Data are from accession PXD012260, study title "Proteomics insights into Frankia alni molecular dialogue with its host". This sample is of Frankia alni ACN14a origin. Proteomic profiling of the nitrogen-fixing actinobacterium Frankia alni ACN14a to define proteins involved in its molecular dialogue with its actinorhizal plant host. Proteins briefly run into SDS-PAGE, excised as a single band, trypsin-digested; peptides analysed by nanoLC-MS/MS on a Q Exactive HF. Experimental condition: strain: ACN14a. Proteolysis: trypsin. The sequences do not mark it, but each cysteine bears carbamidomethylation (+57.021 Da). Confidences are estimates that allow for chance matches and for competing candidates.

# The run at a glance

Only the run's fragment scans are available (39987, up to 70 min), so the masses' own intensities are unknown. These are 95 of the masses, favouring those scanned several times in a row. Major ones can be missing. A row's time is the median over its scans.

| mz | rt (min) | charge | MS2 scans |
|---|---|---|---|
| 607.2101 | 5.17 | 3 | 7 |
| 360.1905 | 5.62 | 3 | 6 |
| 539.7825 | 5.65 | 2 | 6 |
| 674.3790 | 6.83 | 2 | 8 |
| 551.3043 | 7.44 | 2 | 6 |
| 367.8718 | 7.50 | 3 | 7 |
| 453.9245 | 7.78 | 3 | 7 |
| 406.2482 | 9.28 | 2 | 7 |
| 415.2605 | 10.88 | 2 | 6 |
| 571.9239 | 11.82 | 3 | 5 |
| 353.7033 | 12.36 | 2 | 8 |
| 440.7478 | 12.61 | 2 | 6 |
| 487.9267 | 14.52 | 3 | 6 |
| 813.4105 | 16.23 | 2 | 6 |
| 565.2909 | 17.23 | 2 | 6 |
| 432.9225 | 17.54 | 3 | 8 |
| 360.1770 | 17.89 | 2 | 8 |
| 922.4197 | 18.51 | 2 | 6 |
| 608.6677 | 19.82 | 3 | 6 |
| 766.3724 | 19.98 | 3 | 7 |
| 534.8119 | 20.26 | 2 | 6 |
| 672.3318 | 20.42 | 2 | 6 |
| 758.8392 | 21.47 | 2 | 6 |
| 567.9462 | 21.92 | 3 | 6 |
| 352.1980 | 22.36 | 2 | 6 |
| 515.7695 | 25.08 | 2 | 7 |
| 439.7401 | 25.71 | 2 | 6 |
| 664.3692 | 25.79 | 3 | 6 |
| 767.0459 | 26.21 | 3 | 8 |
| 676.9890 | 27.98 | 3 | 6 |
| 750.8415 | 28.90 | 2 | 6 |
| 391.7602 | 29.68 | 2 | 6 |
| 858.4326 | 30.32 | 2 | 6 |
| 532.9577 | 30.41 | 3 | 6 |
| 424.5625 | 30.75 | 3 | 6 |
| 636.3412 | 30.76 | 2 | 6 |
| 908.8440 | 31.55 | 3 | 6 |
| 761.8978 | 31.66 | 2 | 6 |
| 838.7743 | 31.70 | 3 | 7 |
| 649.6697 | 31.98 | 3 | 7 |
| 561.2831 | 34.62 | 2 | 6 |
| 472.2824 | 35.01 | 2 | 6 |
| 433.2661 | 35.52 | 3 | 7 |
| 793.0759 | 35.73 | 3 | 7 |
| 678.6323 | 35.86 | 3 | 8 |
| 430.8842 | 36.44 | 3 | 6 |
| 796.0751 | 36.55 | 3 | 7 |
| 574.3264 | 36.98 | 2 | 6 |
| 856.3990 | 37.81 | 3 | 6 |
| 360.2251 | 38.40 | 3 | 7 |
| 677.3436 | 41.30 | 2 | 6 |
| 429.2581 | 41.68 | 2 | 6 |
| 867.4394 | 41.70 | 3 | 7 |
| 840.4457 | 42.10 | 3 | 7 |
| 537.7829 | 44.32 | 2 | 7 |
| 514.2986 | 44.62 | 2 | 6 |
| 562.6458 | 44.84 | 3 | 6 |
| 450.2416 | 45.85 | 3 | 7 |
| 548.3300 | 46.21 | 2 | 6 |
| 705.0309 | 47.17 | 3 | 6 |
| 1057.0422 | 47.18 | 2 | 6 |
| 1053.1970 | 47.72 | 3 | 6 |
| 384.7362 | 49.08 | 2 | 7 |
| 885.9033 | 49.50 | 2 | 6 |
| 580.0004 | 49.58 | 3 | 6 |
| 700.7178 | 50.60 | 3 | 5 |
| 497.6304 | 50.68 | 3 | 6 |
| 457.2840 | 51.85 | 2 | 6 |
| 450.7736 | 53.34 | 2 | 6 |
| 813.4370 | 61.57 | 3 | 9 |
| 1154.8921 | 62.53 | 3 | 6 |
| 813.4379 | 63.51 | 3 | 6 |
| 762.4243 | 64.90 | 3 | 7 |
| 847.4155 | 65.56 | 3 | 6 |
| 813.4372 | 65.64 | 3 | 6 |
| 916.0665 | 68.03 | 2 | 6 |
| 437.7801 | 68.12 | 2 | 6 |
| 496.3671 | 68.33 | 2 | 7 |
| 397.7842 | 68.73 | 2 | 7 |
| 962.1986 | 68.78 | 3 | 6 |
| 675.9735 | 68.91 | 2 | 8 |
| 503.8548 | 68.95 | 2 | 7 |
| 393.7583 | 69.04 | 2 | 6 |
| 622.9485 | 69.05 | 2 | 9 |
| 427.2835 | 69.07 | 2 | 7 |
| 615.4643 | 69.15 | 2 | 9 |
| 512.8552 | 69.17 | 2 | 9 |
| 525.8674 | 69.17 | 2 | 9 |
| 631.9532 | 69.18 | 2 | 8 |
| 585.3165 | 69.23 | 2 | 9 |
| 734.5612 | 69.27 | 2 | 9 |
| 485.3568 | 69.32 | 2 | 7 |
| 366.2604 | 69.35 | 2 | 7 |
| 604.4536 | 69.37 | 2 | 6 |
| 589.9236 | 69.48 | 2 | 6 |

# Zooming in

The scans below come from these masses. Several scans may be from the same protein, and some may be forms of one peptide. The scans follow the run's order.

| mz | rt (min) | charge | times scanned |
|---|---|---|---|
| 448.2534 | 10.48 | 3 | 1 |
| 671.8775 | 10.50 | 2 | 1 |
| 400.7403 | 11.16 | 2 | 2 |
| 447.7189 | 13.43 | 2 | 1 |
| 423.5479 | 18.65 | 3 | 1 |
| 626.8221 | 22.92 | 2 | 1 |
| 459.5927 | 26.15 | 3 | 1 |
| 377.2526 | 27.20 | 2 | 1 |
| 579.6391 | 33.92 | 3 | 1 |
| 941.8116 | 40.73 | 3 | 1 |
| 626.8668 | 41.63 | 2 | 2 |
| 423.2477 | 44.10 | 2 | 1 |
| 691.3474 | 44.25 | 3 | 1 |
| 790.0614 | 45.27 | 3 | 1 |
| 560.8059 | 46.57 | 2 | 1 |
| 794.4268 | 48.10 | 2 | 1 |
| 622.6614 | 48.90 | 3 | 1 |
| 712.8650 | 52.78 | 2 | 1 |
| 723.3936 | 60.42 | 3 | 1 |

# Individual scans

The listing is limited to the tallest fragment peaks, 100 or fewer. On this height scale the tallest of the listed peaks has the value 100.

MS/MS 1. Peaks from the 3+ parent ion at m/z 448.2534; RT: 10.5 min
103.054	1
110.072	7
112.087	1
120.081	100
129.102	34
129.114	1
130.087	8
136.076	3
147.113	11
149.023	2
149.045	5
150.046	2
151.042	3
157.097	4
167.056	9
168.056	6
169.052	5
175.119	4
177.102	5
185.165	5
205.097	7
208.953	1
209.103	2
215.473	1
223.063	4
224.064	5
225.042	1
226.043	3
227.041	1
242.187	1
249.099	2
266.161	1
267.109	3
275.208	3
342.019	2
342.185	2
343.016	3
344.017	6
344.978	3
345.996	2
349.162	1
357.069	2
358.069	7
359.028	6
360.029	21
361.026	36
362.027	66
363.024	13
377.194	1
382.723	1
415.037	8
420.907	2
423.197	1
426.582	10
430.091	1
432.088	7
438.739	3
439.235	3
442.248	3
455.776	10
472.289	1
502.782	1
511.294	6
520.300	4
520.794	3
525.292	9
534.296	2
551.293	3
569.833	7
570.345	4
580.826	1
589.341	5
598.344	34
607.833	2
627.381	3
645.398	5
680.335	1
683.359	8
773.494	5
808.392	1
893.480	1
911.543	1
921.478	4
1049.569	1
First choice: FGVEHKEQLKK (very high, 99%)
Source protein: Transcription-repair-coupling factor (mfd, Q0RCG4)
Peak identities: y1 (147.113) | y2 (275.208) | y5 (645.398) | y6 (773.494) | y7^2 (455.776) | y8^2 (520.300) | y9^2 (569.833) | y10^2 (598.344) | b2 (205.097) | y1-H2O (129.102) | y1-NH3 (130.087) | y5-H2O (627.381) | y8-H2O^2 (511.294) | y10-H2O^2 (589.341) | a2 (177.102) | precursor-H2O^3 (442.248) | internal GVEH (423.197) | imm(H) (110.072) | imm(F) (120.081)

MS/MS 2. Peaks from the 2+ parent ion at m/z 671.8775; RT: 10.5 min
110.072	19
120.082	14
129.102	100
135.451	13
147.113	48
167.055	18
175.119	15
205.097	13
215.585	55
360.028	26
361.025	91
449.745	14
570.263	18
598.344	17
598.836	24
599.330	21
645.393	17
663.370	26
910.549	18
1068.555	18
The same neutral mass as scan 1, in a different charge state and at about the same time. The peaks in common include that scan's b2, y1, y5 and y10^2.
First choice: FGVEHKEQLKK (very high, 99%)
Source protein: Transcription-repair-coupling factor (mfd, Q0RCG4)
Peak identities: y1 (147.113) | y5 (645.393) | y7 (910.549) | y10^2 (598.344) | b2 (205.097) | b5 (570.263) | b9 (1068.555) | y1-H2O (129.102) | precursor-NH3^2 (663.370) | imm(H) (110.072) | imm(F) (120.082)

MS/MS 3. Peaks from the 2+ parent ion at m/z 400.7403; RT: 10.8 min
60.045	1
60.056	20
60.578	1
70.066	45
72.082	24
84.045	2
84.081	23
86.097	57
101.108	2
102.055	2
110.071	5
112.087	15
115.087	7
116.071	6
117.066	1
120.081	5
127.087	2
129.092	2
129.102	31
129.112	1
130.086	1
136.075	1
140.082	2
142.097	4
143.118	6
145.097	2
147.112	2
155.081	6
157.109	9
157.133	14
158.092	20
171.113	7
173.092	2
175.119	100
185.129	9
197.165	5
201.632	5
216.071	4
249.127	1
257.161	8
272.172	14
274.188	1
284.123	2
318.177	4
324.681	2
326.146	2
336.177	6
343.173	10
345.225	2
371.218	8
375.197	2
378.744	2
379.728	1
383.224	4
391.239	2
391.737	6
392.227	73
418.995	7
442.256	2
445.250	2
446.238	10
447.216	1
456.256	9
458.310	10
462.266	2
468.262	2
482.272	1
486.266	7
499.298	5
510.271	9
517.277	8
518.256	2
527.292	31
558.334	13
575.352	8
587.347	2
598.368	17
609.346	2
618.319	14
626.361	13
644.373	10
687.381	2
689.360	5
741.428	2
First choice: RGEIAVR (very high, 99%)
Source protein: Transcription-repair-coupling factor (mfd, Q0RCG4)
Peak identities: y1 (175.119) | y2 (274.188) | y3 (345.225) | y4 (458.310) | y5 (587.347) | y6 (644.373) | b3 (343.173) | b4 (456.256) | b5 (527.292) | b6 (626.361) | y1-H2O (157.109) | y1-NH3 (158.092) | y2-NH3 (257.161) | b3-NH3 (326.146) | b5-NH3 (510.271) | a1 (129.112) | a5 (499.298) | a6 (598.368) | precursor-H2O^2 (391.737) | precursor-NH3^2 (392.227) | internal AV-CO (143.118) | internal AV (171.113) | imm(V) (72.082) | imm(E-H2O) (84.045) | imm(L/I) (86.097) | imm(E) (102.055) | imm(R-NH3) (112.087)
Further peaks fit a co-eluting peptide: IATAAAER, charge 2, m/z 401.72; its peaks: b2 (185.129) | y3 (375.197) | y4 (446.238) | y5 (517.277) | y6 (618.319) | y7 (689.360)

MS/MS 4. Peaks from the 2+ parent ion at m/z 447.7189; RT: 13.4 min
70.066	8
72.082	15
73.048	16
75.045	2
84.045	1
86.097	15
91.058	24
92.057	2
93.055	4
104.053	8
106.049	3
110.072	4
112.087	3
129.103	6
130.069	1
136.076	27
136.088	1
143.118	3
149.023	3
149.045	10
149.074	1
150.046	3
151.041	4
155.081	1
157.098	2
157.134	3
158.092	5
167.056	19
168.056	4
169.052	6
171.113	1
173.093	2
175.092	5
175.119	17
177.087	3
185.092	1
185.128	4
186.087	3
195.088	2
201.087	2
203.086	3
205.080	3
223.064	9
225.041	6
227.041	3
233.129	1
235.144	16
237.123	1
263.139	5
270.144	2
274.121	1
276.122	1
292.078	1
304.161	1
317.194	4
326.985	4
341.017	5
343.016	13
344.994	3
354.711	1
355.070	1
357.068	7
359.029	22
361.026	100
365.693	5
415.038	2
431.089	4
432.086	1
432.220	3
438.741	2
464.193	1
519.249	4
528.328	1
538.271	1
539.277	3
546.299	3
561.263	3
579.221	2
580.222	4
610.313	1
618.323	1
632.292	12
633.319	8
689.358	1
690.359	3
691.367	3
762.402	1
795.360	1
First choice: VYAEDAAR (very high, 99%)
Source protein: a variant or close relative of Transcription-repair-coupling factor (mfd, Q0RCG4)
Peak identities: y1 (175.119) | y3 (317.194) | y4 (432.220) | y5 (561.263) | y7 (795.360) | b2 (263.139) | y1-NH3 (158.092) | a2 (235.144) | imm(V) (72.082) | imm(E-H2O) (84.045) | imm(R-NH3) (112.087) | imm(Y) (136.076)

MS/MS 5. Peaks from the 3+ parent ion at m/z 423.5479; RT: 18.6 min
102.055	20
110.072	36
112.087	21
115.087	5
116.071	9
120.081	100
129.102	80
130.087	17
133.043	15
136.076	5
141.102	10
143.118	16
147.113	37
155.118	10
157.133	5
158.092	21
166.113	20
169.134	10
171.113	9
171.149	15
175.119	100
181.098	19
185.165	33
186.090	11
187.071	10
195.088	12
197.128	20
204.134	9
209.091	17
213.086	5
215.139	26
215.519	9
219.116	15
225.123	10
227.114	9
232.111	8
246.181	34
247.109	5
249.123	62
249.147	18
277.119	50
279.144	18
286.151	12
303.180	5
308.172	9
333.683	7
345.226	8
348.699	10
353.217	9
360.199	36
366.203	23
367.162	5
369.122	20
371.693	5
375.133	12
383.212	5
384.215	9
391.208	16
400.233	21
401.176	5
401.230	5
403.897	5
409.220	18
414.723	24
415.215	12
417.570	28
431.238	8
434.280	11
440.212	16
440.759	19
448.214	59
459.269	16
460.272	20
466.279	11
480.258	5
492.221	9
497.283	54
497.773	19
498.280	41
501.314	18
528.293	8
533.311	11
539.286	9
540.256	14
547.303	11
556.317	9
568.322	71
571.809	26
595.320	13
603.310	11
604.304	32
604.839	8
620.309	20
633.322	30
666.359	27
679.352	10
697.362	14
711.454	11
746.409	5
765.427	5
First choice: M[Oxidation]VGEAVAEYRK (high, 90%)
Source protein: Transcription-repair-coupling factor (mfd, Q0RCG4)
Peak identities: y1 (147.113) | y3 (466.279) | y4 (595.320) | y5 (666.359) | y5^2 (333.683) | y6 (765.427) | y6^2 (383.212) | b2 (247.109) | y1-H2O (129.102) | y1-NH3 (130.087) | b5-CH4SO (440.212) | b6-CH4SO (539.286) | a2 (219.116) | imm(E) (102.055) | imm(R-NH3) (112.087) | imm(Y) (136.076)
Further peaks fit a co-eluting peptide: HGLTPDGQVGQR, charge 3, m/z 422.22; its peaks: y1 (175.119) | b2 (195.088) | y2 (303.180) | b3 (308.172) | y3 (360.199) | b4 (409.220) | y4 (459.269)

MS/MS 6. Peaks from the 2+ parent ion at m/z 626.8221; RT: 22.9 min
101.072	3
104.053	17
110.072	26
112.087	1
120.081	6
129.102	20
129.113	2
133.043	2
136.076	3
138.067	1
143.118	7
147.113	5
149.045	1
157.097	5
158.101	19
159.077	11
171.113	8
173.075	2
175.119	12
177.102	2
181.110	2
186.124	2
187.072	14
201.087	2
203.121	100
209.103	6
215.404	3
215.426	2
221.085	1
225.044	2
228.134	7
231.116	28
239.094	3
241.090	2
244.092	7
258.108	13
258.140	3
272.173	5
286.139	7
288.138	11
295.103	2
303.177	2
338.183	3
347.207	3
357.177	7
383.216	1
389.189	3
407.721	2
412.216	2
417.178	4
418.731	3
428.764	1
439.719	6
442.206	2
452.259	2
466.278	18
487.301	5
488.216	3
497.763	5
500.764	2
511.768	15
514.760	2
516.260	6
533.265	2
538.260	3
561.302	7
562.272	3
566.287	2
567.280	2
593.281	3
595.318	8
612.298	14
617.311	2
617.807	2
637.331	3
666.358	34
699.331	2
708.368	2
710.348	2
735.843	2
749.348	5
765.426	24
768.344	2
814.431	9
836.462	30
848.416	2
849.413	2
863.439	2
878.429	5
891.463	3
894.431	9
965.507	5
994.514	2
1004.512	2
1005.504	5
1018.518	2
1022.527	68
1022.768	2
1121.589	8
Compared with scan 5, this peptide measures about 15.99 Da lighter. Recurring here: scan 5's y1, y3, y4, y5, y6 and y6^2. Moved by the same mass: that scan's b2 to 231.116.
First choice: MVGEAVAEYRK (very high, 99%)
Source protein: Transcription-repair-coupling factor (mfd, Q0RCG4)
Peak identities: y1 (147.113) | y3 (466.278) | y4 (595.318) | y5 (666.358) | y6 (765.426) | y6^2 (383.216) | y7 (836.462) | y7^2 (418.731) | y8 (965.507) | y9 (1022.527) | y9^2 (511.768) | y10 (1121.589) | y10^2 (561.302) | b2 (231.116) | b3 (288.138) | b4 (417.178) | b5 (488.216) | y1-H2O (129.102) | y9-H2O (1004.512) | y9-NH3 (1005.504) | a2 (203.121) | a4 (389.189) | internal AV-CO (143.118) | internal VG (157.097) | internal GE-CO (159.077) | internal AV (171.113) | internal GE (187.072) | internal EA (201.087) | internal GEA (258.108) | internal VGE (286.139) | internal VGEA (357.177) | imm(M) (104.053) | imm(R-NH3) (112.087) | imm(R) (129.113) | imm(Y) (136.076)

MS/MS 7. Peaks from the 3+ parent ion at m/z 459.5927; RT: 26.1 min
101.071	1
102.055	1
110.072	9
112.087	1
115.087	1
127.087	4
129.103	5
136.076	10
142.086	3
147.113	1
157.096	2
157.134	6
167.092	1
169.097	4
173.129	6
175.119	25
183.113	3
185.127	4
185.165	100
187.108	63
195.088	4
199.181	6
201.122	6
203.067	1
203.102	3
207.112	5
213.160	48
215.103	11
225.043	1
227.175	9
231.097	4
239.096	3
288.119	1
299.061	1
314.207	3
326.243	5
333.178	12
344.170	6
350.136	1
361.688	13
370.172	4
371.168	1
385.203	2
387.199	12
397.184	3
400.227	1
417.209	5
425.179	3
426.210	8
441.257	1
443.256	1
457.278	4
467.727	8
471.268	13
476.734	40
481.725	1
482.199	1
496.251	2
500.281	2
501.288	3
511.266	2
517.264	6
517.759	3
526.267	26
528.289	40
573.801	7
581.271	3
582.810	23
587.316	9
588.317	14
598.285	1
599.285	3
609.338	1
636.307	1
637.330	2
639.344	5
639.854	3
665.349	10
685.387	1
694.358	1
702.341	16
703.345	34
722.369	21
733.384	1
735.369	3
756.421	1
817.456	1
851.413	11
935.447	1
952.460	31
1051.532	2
First choice: VLLVTEGHGPAQR (very high, 99%)
Source protein: Transcription-repair-coupling factor (mfd, Q0RCG4)
Peak identities: y1 (175.119) | y4 (471.268) | y5 (528.289) | y6 (665.349) | y6^2 (333.178) | y7 (722.369) | y7^2 (361.688) | y8 (851.413) | y8^2 (426.210) | y9 (952.460) | y9^2 (476.734) | y10 (1051.532) | y10^2 (526.267) | y11^2 (582.810) | b2 (213.160) | b3 (326.243) | y5-NH3 (511.266) | y8-H2O^2 (417.209) | y9-H2O^2 (467.727) | y10-H2O^2 (517.264) | y10-NH3^2 (517.759) | y11-H2O^2 (573.801) | a2 (185.165) | internal GH-CO (167.092) | internal PA (169.097) | internal VT-CO (173.129) | internal VT-H2O (183.113) | internal GH (195.088) | internal LL-CO (199.181) | internal VT (201.122) | internal TE-CO (203.102) | internal LL (227.175) | internal TE (231.097) | internal TEG (288.119) | internal LVT (314.207) | internal TEGH (425.179) | imm(Q) (101.071) | imm(E) (102.055) | imm(H) (110.072) | imm(R-NH3) (112.087)

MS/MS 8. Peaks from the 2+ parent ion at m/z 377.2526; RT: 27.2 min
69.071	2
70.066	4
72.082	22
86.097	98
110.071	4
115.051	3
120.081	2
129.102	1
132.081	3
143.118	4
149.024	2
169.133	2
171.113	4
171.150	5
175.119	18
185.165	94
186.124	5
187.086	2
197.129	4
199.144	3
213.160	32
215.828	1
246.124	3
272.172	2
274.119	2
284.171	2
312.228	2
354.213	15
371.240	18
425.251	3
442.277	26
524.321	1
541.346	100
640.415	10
First choice: IVVAPVR (high, 90%) or LVVAPVR (very low, 10%)
Mass alone cannot separate the I and L versions.
Source protein: Transcription-repair-coupling factor (mfd, Q0RCG4)
Peak identities (first sequence): y1 (175.119) | y3 (371.240) | y4 (442.277) | y5 (541.346) | y6 (640.415) | b2 (213.160) | b3 (312.228) | y3-NH3 (354.213) | y4-NH3 (425.251) | y5-NH3 (524.321) | a2 (185.165) | internal VA-CO (143.118) | internal PV-CO (169.133) | internal VA (171.113) | internal VV-CO (171.150) | internal PV (197.129) | internal VV (199.144) | imm(P) (70.066) | imm(V) (72.082) | imm(L/I) (86.097)

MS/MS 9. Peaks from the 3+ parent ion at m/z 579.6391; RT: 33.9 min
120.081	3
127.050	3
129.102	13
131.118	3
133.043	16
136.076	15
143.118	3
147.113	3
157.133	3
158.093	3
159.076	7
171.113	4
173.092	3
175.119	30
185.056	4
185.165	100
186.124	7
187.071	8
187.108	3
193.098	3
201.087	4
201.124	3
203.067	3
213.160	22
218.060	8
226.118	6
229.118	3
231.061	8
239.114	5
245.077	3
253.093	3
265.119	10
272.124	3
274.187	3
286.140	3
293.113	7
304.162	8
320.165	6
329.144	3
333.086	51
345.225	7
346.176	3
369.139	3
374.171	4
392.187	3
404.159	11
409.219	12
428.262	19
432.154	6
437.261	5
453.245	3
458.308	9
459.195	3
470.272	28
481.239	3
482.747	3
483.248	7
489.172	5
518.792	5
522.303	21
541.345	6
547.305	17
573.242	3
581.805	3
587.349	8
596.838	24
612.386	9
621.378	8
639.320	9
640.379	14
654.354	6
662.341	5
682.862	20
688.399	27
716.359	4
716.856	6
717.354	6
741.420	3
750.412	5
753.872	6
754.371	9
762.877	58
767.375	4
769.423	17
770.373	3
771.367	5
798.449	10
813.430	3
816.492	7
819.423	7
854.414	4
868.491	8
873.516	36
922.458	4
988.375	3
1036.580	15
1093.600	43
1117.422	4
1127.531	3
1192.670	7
First choice: VICGDVGYGKTEIAVR (very high, 99%)
Source protein: Transcription-repair-coupling factor (mfd, Q0RCG4)
Peak identities: y1 (175.119) | y2 (274.187) | y3 (345.225) | y4 (458.308) | y5 (587.349) | y6 (688.399) | y7 (816.492) | y8 (873.516) | y8^2 (437.261) | y9 (1036.580) | y9^2 (518.792) | y10 (1093.600) | y10^2 (547.305) | y11 (1192.670) | y11^2 (596.838) | y12^2 (654.354) | y13^2 (682.862) | y14^2 (762.877) | y15^2 (819.423) | b2 (213.160) | y1-NH3 (158.093) | y14-H2O^2 (753.872) | y14-NH3^2 (754.371) | a2 (185.165) | internal AV-CO (143.118) | internal AV (171.113) | internal GK (186.124) | internal CG (218.060) | internal GDV (272.124) | internal GDVG (329.144) | internal CGD (333.086) | internal CGDV (432.154) | imm(C(cam)) (133.043) | imm(Y) (136.076)
Further peaks fit a co-eluting peptide: THGYNQDGDEVISFR, charge 3, m/z 579.93; its peaks: b2 (239.114) | y3 (409.219) | b4 (459.195) | y4 (522.303) | b5 (573.242) | y6 (750.412) | y8 (922.458) | b9 (988.375) | b10 (1117.422)

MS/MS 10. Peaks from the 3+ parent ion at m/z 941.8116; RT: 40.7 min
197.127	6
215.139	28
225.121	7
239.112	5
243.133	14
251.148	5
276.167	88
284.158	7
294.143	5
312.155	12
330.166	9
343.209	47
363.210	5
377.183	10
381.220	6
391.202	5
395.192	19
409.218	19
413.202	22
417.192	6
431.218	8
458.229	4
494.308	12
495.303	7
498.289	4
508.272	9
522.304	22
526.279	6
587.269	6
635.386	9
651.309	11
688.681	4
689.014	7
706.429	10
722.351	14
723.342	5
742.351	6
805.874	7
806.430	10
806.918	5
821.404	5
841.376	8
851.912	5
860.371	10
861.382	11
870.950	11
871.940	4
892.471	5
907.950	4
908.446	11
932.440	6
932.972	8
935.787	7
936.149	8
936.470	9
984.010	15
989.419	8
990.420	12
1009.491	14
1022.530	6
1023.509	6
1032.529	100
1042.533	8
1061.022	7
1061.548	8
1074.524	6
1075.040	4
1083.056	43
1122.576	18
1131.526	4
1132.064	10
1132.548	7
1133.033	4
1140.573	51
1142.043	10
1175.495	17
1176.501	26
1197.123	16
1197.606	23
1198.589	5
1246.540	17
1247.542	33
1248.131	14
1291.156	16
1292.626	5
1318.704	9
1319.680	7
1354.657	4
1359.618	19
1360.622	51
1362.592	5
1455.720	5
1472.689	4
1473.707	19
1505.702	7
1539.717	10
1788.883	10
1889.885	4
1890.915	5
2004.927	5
First choice: ELSTIDTPPEERHPVLTSVAPYDTR (very high, 99%)
Source protein: Transcription-repair-coupling factor (mfd, Q0RCG4)
Peak identities: y2 (276.167) | y5 (651.309) | y6 (722.351) | y7 (821.404) | y8 (908.446) | y9 (1009.491) | y10 (1122.576) | y12 (1318.704) | y14^2 (806.430) | y15^2 (870.950) | y17^2 (984.010) | y18^2 (1032.529) | y19^2 (1083.056) | y20^2 (1140.573) | y21^2 (1197.123) | y23^2 (1291.156) | b2 (243.133) | b3 (330.166) | b4 (431.218) | b13 (1505.702) | b16^2 (907.950) | y18-H2O^2 (1023.509) | y19-NH3^2 (1074.524) | y20-NH3^2 (1132.064) | b2-H2O (225.121) | b3-H2O (312.155) | b4-H2O (413.202) | b5-H2O (526.279) | b7-H2O (742.351) | b9-H2O (936.470) | b19-H2O^2 (1042.533) | a2 (215.139) | precursor-NH3^3 (936.149) | internal PV (197.127) | internal PVLTS (498.289)
Further peaks fit a co-eluting peptide: VATHILAWEGTDEDPAR, charge 2, m/z 940.96; its peaks: y3 (343.209) | b4 (409.218) | b5 (522.304) | b6 (635.386) | b7 (706.429) | y8 (860.371) | y9 (989.419) | y10 (1175.495) | y11 (1246.540) | y12 (1359.618)

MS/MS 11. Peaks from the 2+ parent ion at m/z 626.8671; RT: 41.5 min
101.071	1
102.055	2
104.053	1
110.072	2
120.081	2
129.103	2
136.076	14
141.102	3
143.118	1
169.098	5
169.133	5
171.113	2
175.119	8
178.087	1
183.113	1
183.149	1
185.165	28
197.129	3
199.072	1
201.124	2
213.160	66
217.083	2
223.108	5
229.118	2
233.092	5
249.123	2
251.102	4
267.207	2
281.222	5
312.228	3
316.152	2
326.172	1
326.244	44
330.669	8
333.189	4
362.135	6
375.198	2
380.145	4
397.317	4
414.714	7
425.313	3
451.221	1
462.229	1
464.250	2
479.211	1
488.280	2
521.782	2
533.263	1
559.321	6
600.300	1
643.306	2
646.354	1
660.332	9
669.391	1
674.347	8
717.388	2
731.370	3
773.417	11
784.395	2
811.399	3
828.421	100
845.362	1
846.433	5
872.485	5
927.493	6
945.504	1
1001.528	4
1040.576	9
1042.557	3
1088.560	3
First choice: IVLVPAPTETGR (very high, 99%)
Source protein: Transcription-repair-coupling factor (mfd, Q0RCG4)
Peak identities: y1 (175.119) | y3 (333.189) | y4 (462.229) | y6 (660.332) | y6^2 (330.669) | y7 (731.370) | y8 (828.421) | y8^2 (414.714) | y9 (927.493) | y9^2 (464.250) | y10 (1040.576) | b2 (213.160) | b3 (326.244) | b4 (425.313) | y6-NH3 (643.306) | y8-NH3 (811.399) | a2 (185.165) | a4 (397.317) | internal PA-CO (141.102) | internal PA (169.098) | internal VP-CO (169.133) | internal VP (197.129) | internal VLV (312.228) | imm(E) (102.055)
Further peaks fit a co-eluting peptide: YSEVVDALAER, charge 2, m/z 626.31; its peaks: b2 (251.102) | y3 (375.198) | b3 (380.145) | b4 (479.211) | y4 (488.280) | y5 (559.321) | y6 (674.347) | y7 (773.417) | y8 (872.485) | y9 (1001.528) | y10 (1088.560)

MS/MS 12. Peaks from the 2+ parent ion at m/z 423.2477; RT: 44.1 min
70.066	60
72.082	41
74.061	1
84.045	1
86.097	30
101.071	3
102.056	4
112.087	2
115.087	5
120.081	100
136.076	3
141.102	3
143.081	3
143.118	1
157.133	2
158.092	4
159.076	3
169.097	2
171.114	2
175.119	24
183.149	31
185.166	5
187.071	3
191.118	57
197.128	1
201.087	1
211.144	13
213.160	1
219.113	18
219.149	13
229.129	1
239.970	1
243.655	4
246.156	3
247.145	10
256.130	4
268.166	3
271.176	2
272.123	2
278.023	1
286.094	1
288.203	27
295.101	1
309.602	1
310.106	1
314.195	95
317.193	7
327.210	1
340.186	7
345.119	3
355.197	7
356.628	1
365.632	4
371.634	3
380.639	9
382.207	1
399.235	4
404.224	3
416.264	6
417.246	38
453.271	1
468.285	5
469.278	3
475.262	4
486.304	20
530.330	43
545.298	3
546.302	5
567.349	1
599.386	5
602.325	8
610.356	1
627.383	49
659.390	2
First choice: FAPLELR (very high, 99%)
Source protein: Transcription-repair-coupling factor (mfd, Q0RCG4)
Peak identities: y1 (175.119) | y2 (288.203) | y3 (417.246) | y4 (530.330) | y5 (627.383) | y5^2 (314.195) | b2 (219.113) | y1-NH3 (158.092) | y2-NH3 (271.176) | y3-H2O (399.235) | y5-NH3 (610.356) | a2 (191.118) | internal AP-CO (141.102) | internal AP (169.097) | internal PL-CO (183.149) | internal PL (211.144) | internal PLE (340.186) | internal PLEL (453.271) | imm(P) (70.066) | imm(E-H2O) (84.045) | imm(L/I) (86.097) | imm(E) (102.056) | imm(R-NH3) (112.087) | imm(F) (120.081)

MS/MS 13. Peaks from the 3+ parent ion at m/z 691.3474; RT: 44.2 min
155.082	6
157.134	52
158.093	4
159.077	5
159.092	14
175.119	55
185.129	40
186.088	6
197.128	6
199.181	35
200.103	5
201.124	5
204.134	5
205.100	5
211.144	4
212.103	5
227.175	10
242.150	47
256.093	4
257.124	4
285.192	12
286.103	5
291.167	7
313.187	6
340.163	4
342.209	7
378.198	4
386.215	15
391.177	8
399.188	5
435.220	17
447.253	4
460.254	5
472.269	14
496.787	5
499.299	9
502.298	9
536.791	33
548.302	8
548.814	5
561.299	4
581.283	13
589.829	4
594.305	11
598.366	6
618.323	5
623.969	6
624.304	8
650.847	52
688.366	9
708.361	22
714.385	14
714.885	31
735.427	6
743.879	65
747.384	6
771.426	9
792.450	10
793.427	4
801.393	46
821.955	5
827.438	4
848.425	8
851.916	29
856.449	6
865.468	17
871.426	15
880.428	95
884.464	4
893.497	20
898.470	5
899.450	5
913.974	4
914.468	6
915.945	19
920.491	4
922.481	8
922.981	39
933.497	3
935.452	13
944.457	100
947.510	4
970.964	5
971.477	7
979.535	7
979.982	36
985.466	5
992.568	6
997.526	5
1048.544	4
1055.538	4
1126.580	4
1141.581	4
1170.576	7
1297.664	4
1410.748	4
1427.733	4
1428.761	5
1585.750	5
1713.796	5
First choice: LAGAGTDADIDEVRGELVDR (very high, 99%)
Source protein: Transcription-repair-coupling factor (mfd, Q0RCG4)
Peak identities: y1 (175.119) | y4 (502.298) | y6 (688.366) | y8^2 (472.269) | y9^2 (536.791) | y10^2 (594.305) | y11^2 (650.847) | y12^2 (708.361) | y13^2 (743.879) | y14^2 (801.393) | y15^2 (851.916) | y16^2 (880.428) | y17^2 (915.945) | y18^2 (944.457) | y19^2 (979.982) | b2 (185.129) | b3 (242.150) | b4 (313.187) | y1-NH3 (158.093) | y7-NH3 (827.438) | y10-NH3 (1170.576) | y16-H2O^2 (871.426) | y18-H2O^2 (935.452) | y19-H2O^2 (970.964) | a2 (157.134) | a4 (285.192) | internal GT (159.077) | internal GAG (186.088) | internal AGA (200.103) | internal AGAG (257.124)

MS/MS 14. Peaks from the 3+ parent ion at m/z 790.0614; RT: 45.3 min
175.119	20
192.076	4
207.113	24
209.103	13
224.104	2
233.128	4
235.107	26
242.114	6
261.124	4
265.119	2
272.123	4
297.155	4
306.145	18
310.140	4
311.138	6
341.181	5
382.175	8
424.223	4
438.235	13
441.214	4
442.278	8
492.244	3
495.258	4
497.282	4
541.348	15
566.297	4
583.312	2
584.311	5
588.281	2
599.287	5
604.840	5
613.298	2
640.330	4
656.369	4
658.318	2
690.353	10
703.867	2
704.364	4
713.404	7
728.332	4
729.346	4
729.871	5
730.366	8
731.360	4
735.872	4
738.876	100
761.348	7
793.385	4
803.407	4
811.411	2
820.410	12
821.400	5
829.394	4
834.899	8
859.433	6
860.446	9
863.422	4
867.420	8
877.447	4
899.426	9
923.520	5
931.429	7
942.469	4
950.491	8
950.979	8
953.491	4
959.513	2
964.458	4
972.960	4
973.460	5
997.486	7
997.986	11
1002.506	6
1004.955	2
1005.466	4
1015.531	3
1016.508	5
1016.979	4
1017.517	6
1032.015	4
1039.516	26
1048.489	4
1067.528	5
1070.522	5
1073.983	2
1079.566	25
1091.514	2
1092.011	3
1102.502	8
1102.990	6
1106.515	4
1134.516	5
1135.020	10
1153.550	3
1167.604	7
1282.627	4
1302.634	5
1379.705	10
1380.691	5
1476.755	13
First choice: AYAYFLYPPDKPLTETAHDR (very high, 99%)
Source protein: Transcription-repair-coupling factor (mfd, Q0RCG4)
Peak identities: y1 (175.119) | y5 (599.287) | y6 (728.332) | y7 (829.394) | y8 (942.469) | y9 (1039.516) | y10 (1167.604) | y10^2 (584.311) | y11 (1282.627) | y12 (1379.705) | y12^2 (690.353) | y13 (1476.755) | y13^2 (738.876) | y14^2 (820.410) | y16^2 (950.491) | y17^2 (1032.015) | y18^2 (1067.528) | b2 (235.107) | b3 (306.145) | y13-H2O^2 (729.871) | y13-NH3^2 (730.366) | y14-H2O^2 (811.411) | a2 (207.113) | internal AH (209.103) | internal YP-CO (233.128) | internal YP (261.124) | internal PPD (310.140) | internal YF (311.138) | internal PDK (341.181) | internal AYF (382.175) | internal YFL (424.223) | internal PPDK (438.235) | internal AYFL (495.258)

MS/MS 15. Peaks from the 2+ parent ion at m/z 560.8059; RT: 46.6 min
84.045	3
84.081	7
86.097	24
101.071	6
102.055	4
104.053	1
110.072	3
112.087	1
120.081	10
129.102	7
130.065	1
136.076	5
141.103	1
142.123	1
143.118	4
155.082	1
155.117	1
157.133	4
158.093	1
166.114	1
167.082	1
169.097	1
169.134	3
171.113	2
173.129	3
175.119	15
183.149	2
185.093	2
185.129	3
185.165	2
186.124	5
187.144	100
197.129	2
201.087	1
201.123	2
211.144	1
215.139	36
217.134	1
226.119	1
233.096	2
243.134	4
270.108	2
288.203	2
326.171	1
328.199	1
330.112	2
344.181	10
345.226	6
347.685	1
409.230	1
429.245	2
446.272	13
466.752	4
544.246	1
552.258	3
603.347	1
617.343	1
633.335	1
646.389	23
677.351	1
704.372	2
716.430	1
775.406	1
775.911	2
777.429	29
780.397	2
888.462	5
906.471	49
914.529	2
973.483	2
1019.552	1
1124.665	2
First choice: TLEMSITGIR (very high, 99%)
Source protein: Transcription-repair-coupling factor (mfd, Q0RCG4)
Peak identities: y1 (175.119) | y2 (288.203) | y3 (345.226) | y4 (446.272) | y6 (646.389) | y7 (777.429) | y8 (906.471) | y9 (1019.552) | b2 (215.139) | b3 (344.181) | y1-NH3 (158.093) | y3-NH3 (328.199) | y4-NH3 (429.245) | y8-H2O (888.462) | b2-H2O (197.129) | b3-H2O (326.171) | b5-H2O (544.246) | a2 (187.144) | internal GI-CO (143.118) | internal GI (171.113) | internal SI-CO (173.129) | internal SI (201.123) | internal LE (243.134) | imm(E-H2O) (84.045) | imm(L/I) (86.097) | imm(E) (102.055) | imm(M) (104.053) | imm(R-NH3) (112.087)
Further peaks fit a co-eluting peptide: LASVGKPLPTLEVSIR, charge 3, m/z 560.67; its peaks: b2 (185.129) | y5 (603.347) | y6 (716.430) | y8 (914.529) | y10 (1124.665)

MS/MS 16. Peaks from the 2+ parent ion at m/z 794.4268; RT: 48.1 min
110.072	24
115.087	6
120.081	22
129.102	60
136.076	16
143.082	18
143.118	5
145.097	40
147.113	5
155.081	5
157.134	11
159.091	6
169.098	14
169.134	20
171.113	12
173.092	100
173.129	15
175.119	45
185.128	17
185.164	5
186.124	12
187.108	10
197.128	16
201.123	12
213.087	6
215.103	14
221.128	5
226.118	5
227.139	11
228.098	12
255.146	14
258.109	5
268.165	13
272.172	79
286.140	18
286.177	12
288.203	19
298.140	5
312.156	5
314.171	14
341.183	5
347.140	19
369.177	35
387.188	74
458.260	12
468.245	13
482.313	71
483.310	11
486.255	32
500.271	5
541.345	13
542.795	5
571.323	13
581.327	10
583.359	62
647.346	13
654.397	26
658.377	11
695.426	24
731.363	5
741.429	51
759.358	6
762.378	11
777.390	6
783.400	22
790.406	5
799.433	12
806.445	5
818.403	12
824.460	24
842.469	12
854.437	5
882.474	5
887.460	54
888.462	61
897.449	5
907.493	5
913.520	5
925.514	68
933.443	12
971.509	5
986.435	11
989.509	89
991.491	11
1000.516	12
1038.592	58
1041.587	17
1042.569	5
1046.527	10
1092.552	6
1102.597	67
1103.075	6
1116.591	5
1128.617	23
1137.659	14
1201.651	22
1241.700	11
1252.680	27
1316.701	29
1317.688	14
First choice: TAVDVLTM[Oxidation]SATPIPR (very high, 99%)
Source protein: Transcription-repair-coupling factor (mfd, Q0RCG4)
Peak identities: y1 (175.119) | y2 (272.172) | y4 (482.313) | y5 (583.359) | y6 (654.397) | y7 (741.429) | y8 (888.462) | y9 (989.509) | y10 (1102.597) | y11 (1201.651) | b2 (173.092) | b4 (387.188) | b5 (486.255) | y2-NH3 (255.146) | y8-CH4SO (824.460) | y9-CH4SO (925.514) | y9-H2O (971.509) | y10-CH4SO (1038.592) | y10-H2O^2 (542.795) | y11-CH4SO (1137.659) | b2-H2O (155.081) | b4-H2O (369.177) | b5-H2O (468.245) | b6-H2O (581.327) | b13-CH4SO (1252.680) | a2 (145.097) | a5 (458.260) | internal AV-CO (143.118) | internal AV (171.113) | internal VD-CO (187.108) | internal VD (215.103) | internal AVD (286.140) | internal VDV (314.171)

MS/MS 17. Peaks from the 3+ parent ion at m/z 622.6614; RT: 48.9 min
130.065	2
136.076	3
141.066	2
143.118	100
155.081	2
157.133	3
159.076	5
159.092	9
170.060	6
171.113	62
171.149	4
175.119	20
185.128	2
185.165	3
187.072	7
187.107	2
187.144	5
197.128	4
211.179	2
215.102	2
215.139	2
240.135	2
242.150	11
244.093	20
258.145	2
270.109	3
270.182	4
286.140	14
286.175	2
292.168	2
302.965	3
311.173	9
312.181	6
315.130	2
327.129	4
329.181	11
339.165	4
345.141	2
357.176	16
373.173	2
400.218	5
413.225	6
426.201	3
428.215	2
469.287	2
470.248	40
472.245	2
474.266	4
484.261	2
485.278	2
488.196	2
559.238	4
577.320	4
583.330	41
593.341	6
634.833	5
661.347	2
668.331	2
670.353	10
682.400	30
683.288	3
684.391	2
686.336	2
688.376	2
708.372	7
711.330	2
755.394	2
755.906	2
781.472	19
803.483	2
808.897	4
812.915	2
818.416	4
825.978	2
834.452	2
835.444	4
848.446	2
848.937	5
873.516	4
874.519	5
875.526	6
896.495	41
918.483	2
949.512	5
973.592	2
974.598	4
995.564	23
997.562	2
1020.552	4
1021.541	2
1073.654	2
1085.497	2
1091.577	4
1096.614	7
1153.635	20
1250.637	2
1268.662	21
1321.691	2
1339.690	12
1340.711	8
First choice: AVADGLADGTVDVVIGTHR (very high, 99%)
Source protein: Transcription-repair-coupling factor (mfd, Q0RCG4)
Peak identities: y1 (175.119) | y2 (312.181) | y3 (413.225) | y4 (470.248) | y5 (583.330) | y5^2 (292.168) | y6 (682.400) | y7 (781.472) | y8 (896.495) | y9 (995.564) | y10 (1096.614) | y11 (1153.635) | y11^2 (577.320) | y12 (1268.662) | y12^2 (634.833) | y13 (1339.690) | y13^2 (670.353) | y15^2 (755.394) | y16^2 (812.915) | y17^2 (848.446) | b2 (171.113) | b3 (242.150) | b4 (357.176) | b12 (1085.497) | y12-H2O (1250.637) | y13-H2O (1321.691) | y13-H2O^2 (661.347) | b4-H2O (339.165) | a2 (143.118) | a4 (329.181) | internal GT-H2O (141.066) | internal LA-CO (157.133) | internal GT (159.076) | internal LA (185.128) | internal AD (187.072) | internal VD-CO (187.107) | internal VD (215.102) | internal GTV-H2O (240.135) | internal ADG (244.093) | internal GTV (258.145) | internal VIG (270.182) | internal VAD (286.140) | internal ADGT (345.141) | internal DGTV (373.173)

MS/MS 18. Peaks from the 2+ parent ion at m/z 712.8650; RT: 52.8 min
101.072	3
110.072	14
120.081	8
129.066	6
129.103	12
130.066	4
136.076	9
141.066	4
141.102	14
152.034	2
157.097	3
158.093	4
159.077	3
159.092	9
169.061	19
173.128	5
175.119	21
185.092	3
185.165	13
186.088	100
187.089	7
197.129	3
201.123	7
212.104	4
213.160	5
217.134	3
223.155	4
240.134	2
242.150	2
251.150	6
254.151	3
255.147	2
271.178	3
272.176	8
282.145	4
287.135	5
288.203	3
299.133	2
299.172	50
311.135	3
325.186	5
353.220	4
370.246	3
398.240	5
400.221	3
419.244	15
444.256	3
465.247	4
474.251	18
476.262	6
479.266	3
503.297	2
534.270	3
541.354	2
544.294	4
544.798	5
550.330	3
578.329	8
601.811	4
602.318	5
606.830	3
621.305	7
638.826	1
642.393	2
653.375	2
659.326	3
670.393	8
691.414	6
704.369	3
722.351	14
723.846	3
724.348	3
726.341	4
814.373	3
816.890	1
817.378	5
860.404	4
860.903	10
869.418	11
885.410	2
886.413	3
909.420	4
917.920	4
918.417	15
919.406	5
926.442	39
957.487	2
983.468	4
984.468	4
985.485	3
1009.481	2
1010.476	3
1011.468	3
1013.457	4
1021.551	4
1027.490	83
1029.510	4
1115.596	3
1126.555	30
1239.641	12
First choice: GQLVTGFTSDMLR (very high, 99%)
Source protein: Transcription-repair-coupling factor (mfd, Q0RCG4)
Peak identities: y1 (175.119) | y2 (288.203) | y3 (419.244) | y4 (534.270) | y5 (621.305) | y6 (722.351) | y7 (869.418) | y8 (926.442) | y9 (1027.490) | y10 (1126.555) | y11 (1239.641) | b2 (186.088) | b3 (299.172) | b4 (398.240) | y8-NH3 (909.420) | y9-H2O (1009.481) | b2-NH3 (169.061) | b3-NH3 (282.145) | a2 (158.093) | a3 (271.178) | a4 (370.246) | internal TG-H2O (141.066) | internal TG (159.077) | internal VT-CO (173.128) | internal LV-CO (185.165) | internal VT (201.123) | internal LV (213.160) | internal QL (242.150) | imm(Q) (101.072) | imm(F) (120.081) | b2 13C (187.089) | y9-H2O 13C (1010.476)

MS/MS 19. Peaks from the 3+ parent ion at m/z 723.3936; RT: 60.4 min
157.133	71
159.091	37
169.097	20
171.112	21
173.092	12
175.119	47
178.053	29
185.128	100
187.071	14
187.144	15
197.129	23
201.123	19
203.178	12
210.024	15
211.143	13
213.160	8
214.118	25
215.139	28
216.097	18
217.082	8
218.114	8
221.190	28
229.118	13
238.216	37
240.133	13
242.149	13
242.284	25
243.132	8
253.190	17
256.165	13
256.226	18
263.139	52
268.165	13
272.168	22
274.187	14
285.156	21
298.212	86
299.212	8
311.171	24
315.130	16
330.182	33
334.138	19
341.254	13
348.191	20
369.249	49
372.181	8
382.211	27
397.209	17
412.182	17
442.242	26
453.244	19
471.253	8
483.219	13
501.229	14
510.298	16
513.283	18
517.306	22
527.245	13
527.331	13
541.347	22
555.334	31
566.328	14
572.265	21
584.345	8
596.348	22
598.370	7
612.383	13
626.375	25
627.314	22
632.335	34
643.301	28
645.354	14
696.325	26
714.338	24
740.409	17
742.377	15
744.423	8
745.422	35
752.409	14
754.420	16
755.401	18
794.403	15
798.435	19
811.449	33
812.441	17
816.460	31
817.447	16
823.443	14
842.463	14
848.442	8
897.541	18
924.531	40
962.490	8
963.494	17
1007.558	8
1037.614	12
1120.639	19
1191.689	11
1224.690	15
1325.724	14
First choice: ALLAWAGQLLTAVAGDSVAAAAAG (high, 90%)
Source protein: Transcription-repair-coupling factor (mfd, Q0RCG4)
Peak identities: y3 (218.114) | b2 (185.128) | b3 (298.212) | b4 (369.249) | b5 (555.334) | b8 (811.449) | b9 (924.531) | b10 (1037.614) | y9-H2O (714.338) | b12-H2O (1191.689) | a2 (157.133) | a4 (341.254) | a5 (527.331) | internal AAA (214.118) | internal AVA (242.149) | internal AAAA (285.156) | internal LAWA (442.242) | imm(W) (159.091)

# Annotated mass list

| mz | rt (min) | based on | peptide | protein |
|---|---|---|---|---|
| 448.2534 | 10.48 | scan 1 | FGVEHKEQLKK | mfd |
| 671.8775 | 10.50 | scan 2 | FGVEHKEQLKK | mfd |
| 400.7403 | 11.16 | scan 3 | RGEIAVR | mfd |
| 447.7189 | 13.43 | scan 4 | VYAEDAAR | a variant or close relative of mfd |
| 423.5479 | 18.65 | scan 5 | M[Oxidation]VGEAVAEYRK | mfd |
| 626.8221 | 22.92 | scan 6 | MVGEAVAEYRK | mfd |
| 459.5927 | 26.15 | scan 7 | VLLVTEGHGPAQR | mfd |
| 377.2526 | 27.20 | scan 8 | IVVAPVR | mfd |
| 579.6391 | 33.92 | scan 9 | VICGDVGYGKTEIAVR | mfd |
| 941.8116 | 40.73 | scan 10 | ELSTIDTPPEERHPVLTSVAPYDTR | mfd |
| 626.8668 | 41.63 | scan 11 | IVLVPAPTETGR | mfd |
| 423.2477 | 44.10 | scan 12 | FAPLELR | mfd |
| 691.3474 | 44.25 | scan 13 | LAGAGTDADIDEVRGELVDR | mfd |
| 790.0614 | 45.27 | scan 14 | AYAYFLYPPDKPLTETAHDR | mfd |
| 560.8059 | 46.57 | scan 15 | TLEMSITGIR | mfd |
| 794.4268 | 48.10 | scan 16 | TAVDVLTM[Oxidation]SATPIPR | mfd |
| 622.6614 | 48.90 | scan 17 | AVADGLADGTVDVVIGTHR | mfd |
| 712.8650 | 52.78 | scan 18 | GQLVTGFTSDMLR | mfd |
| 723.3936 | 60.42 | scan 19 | ALLAWAGQLLTAVAGDSVAAAAAG | mfd |

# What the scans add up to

- Scans 1, 2, 3, 4, 5, 6, 7, 8, 9, 10, 11, 12, 13, 14, 15, 16, 17, 18 and 19: 17 peptides of Transcription-repair-coupling factor (mfd, Q0RCG4) or of its close relatives.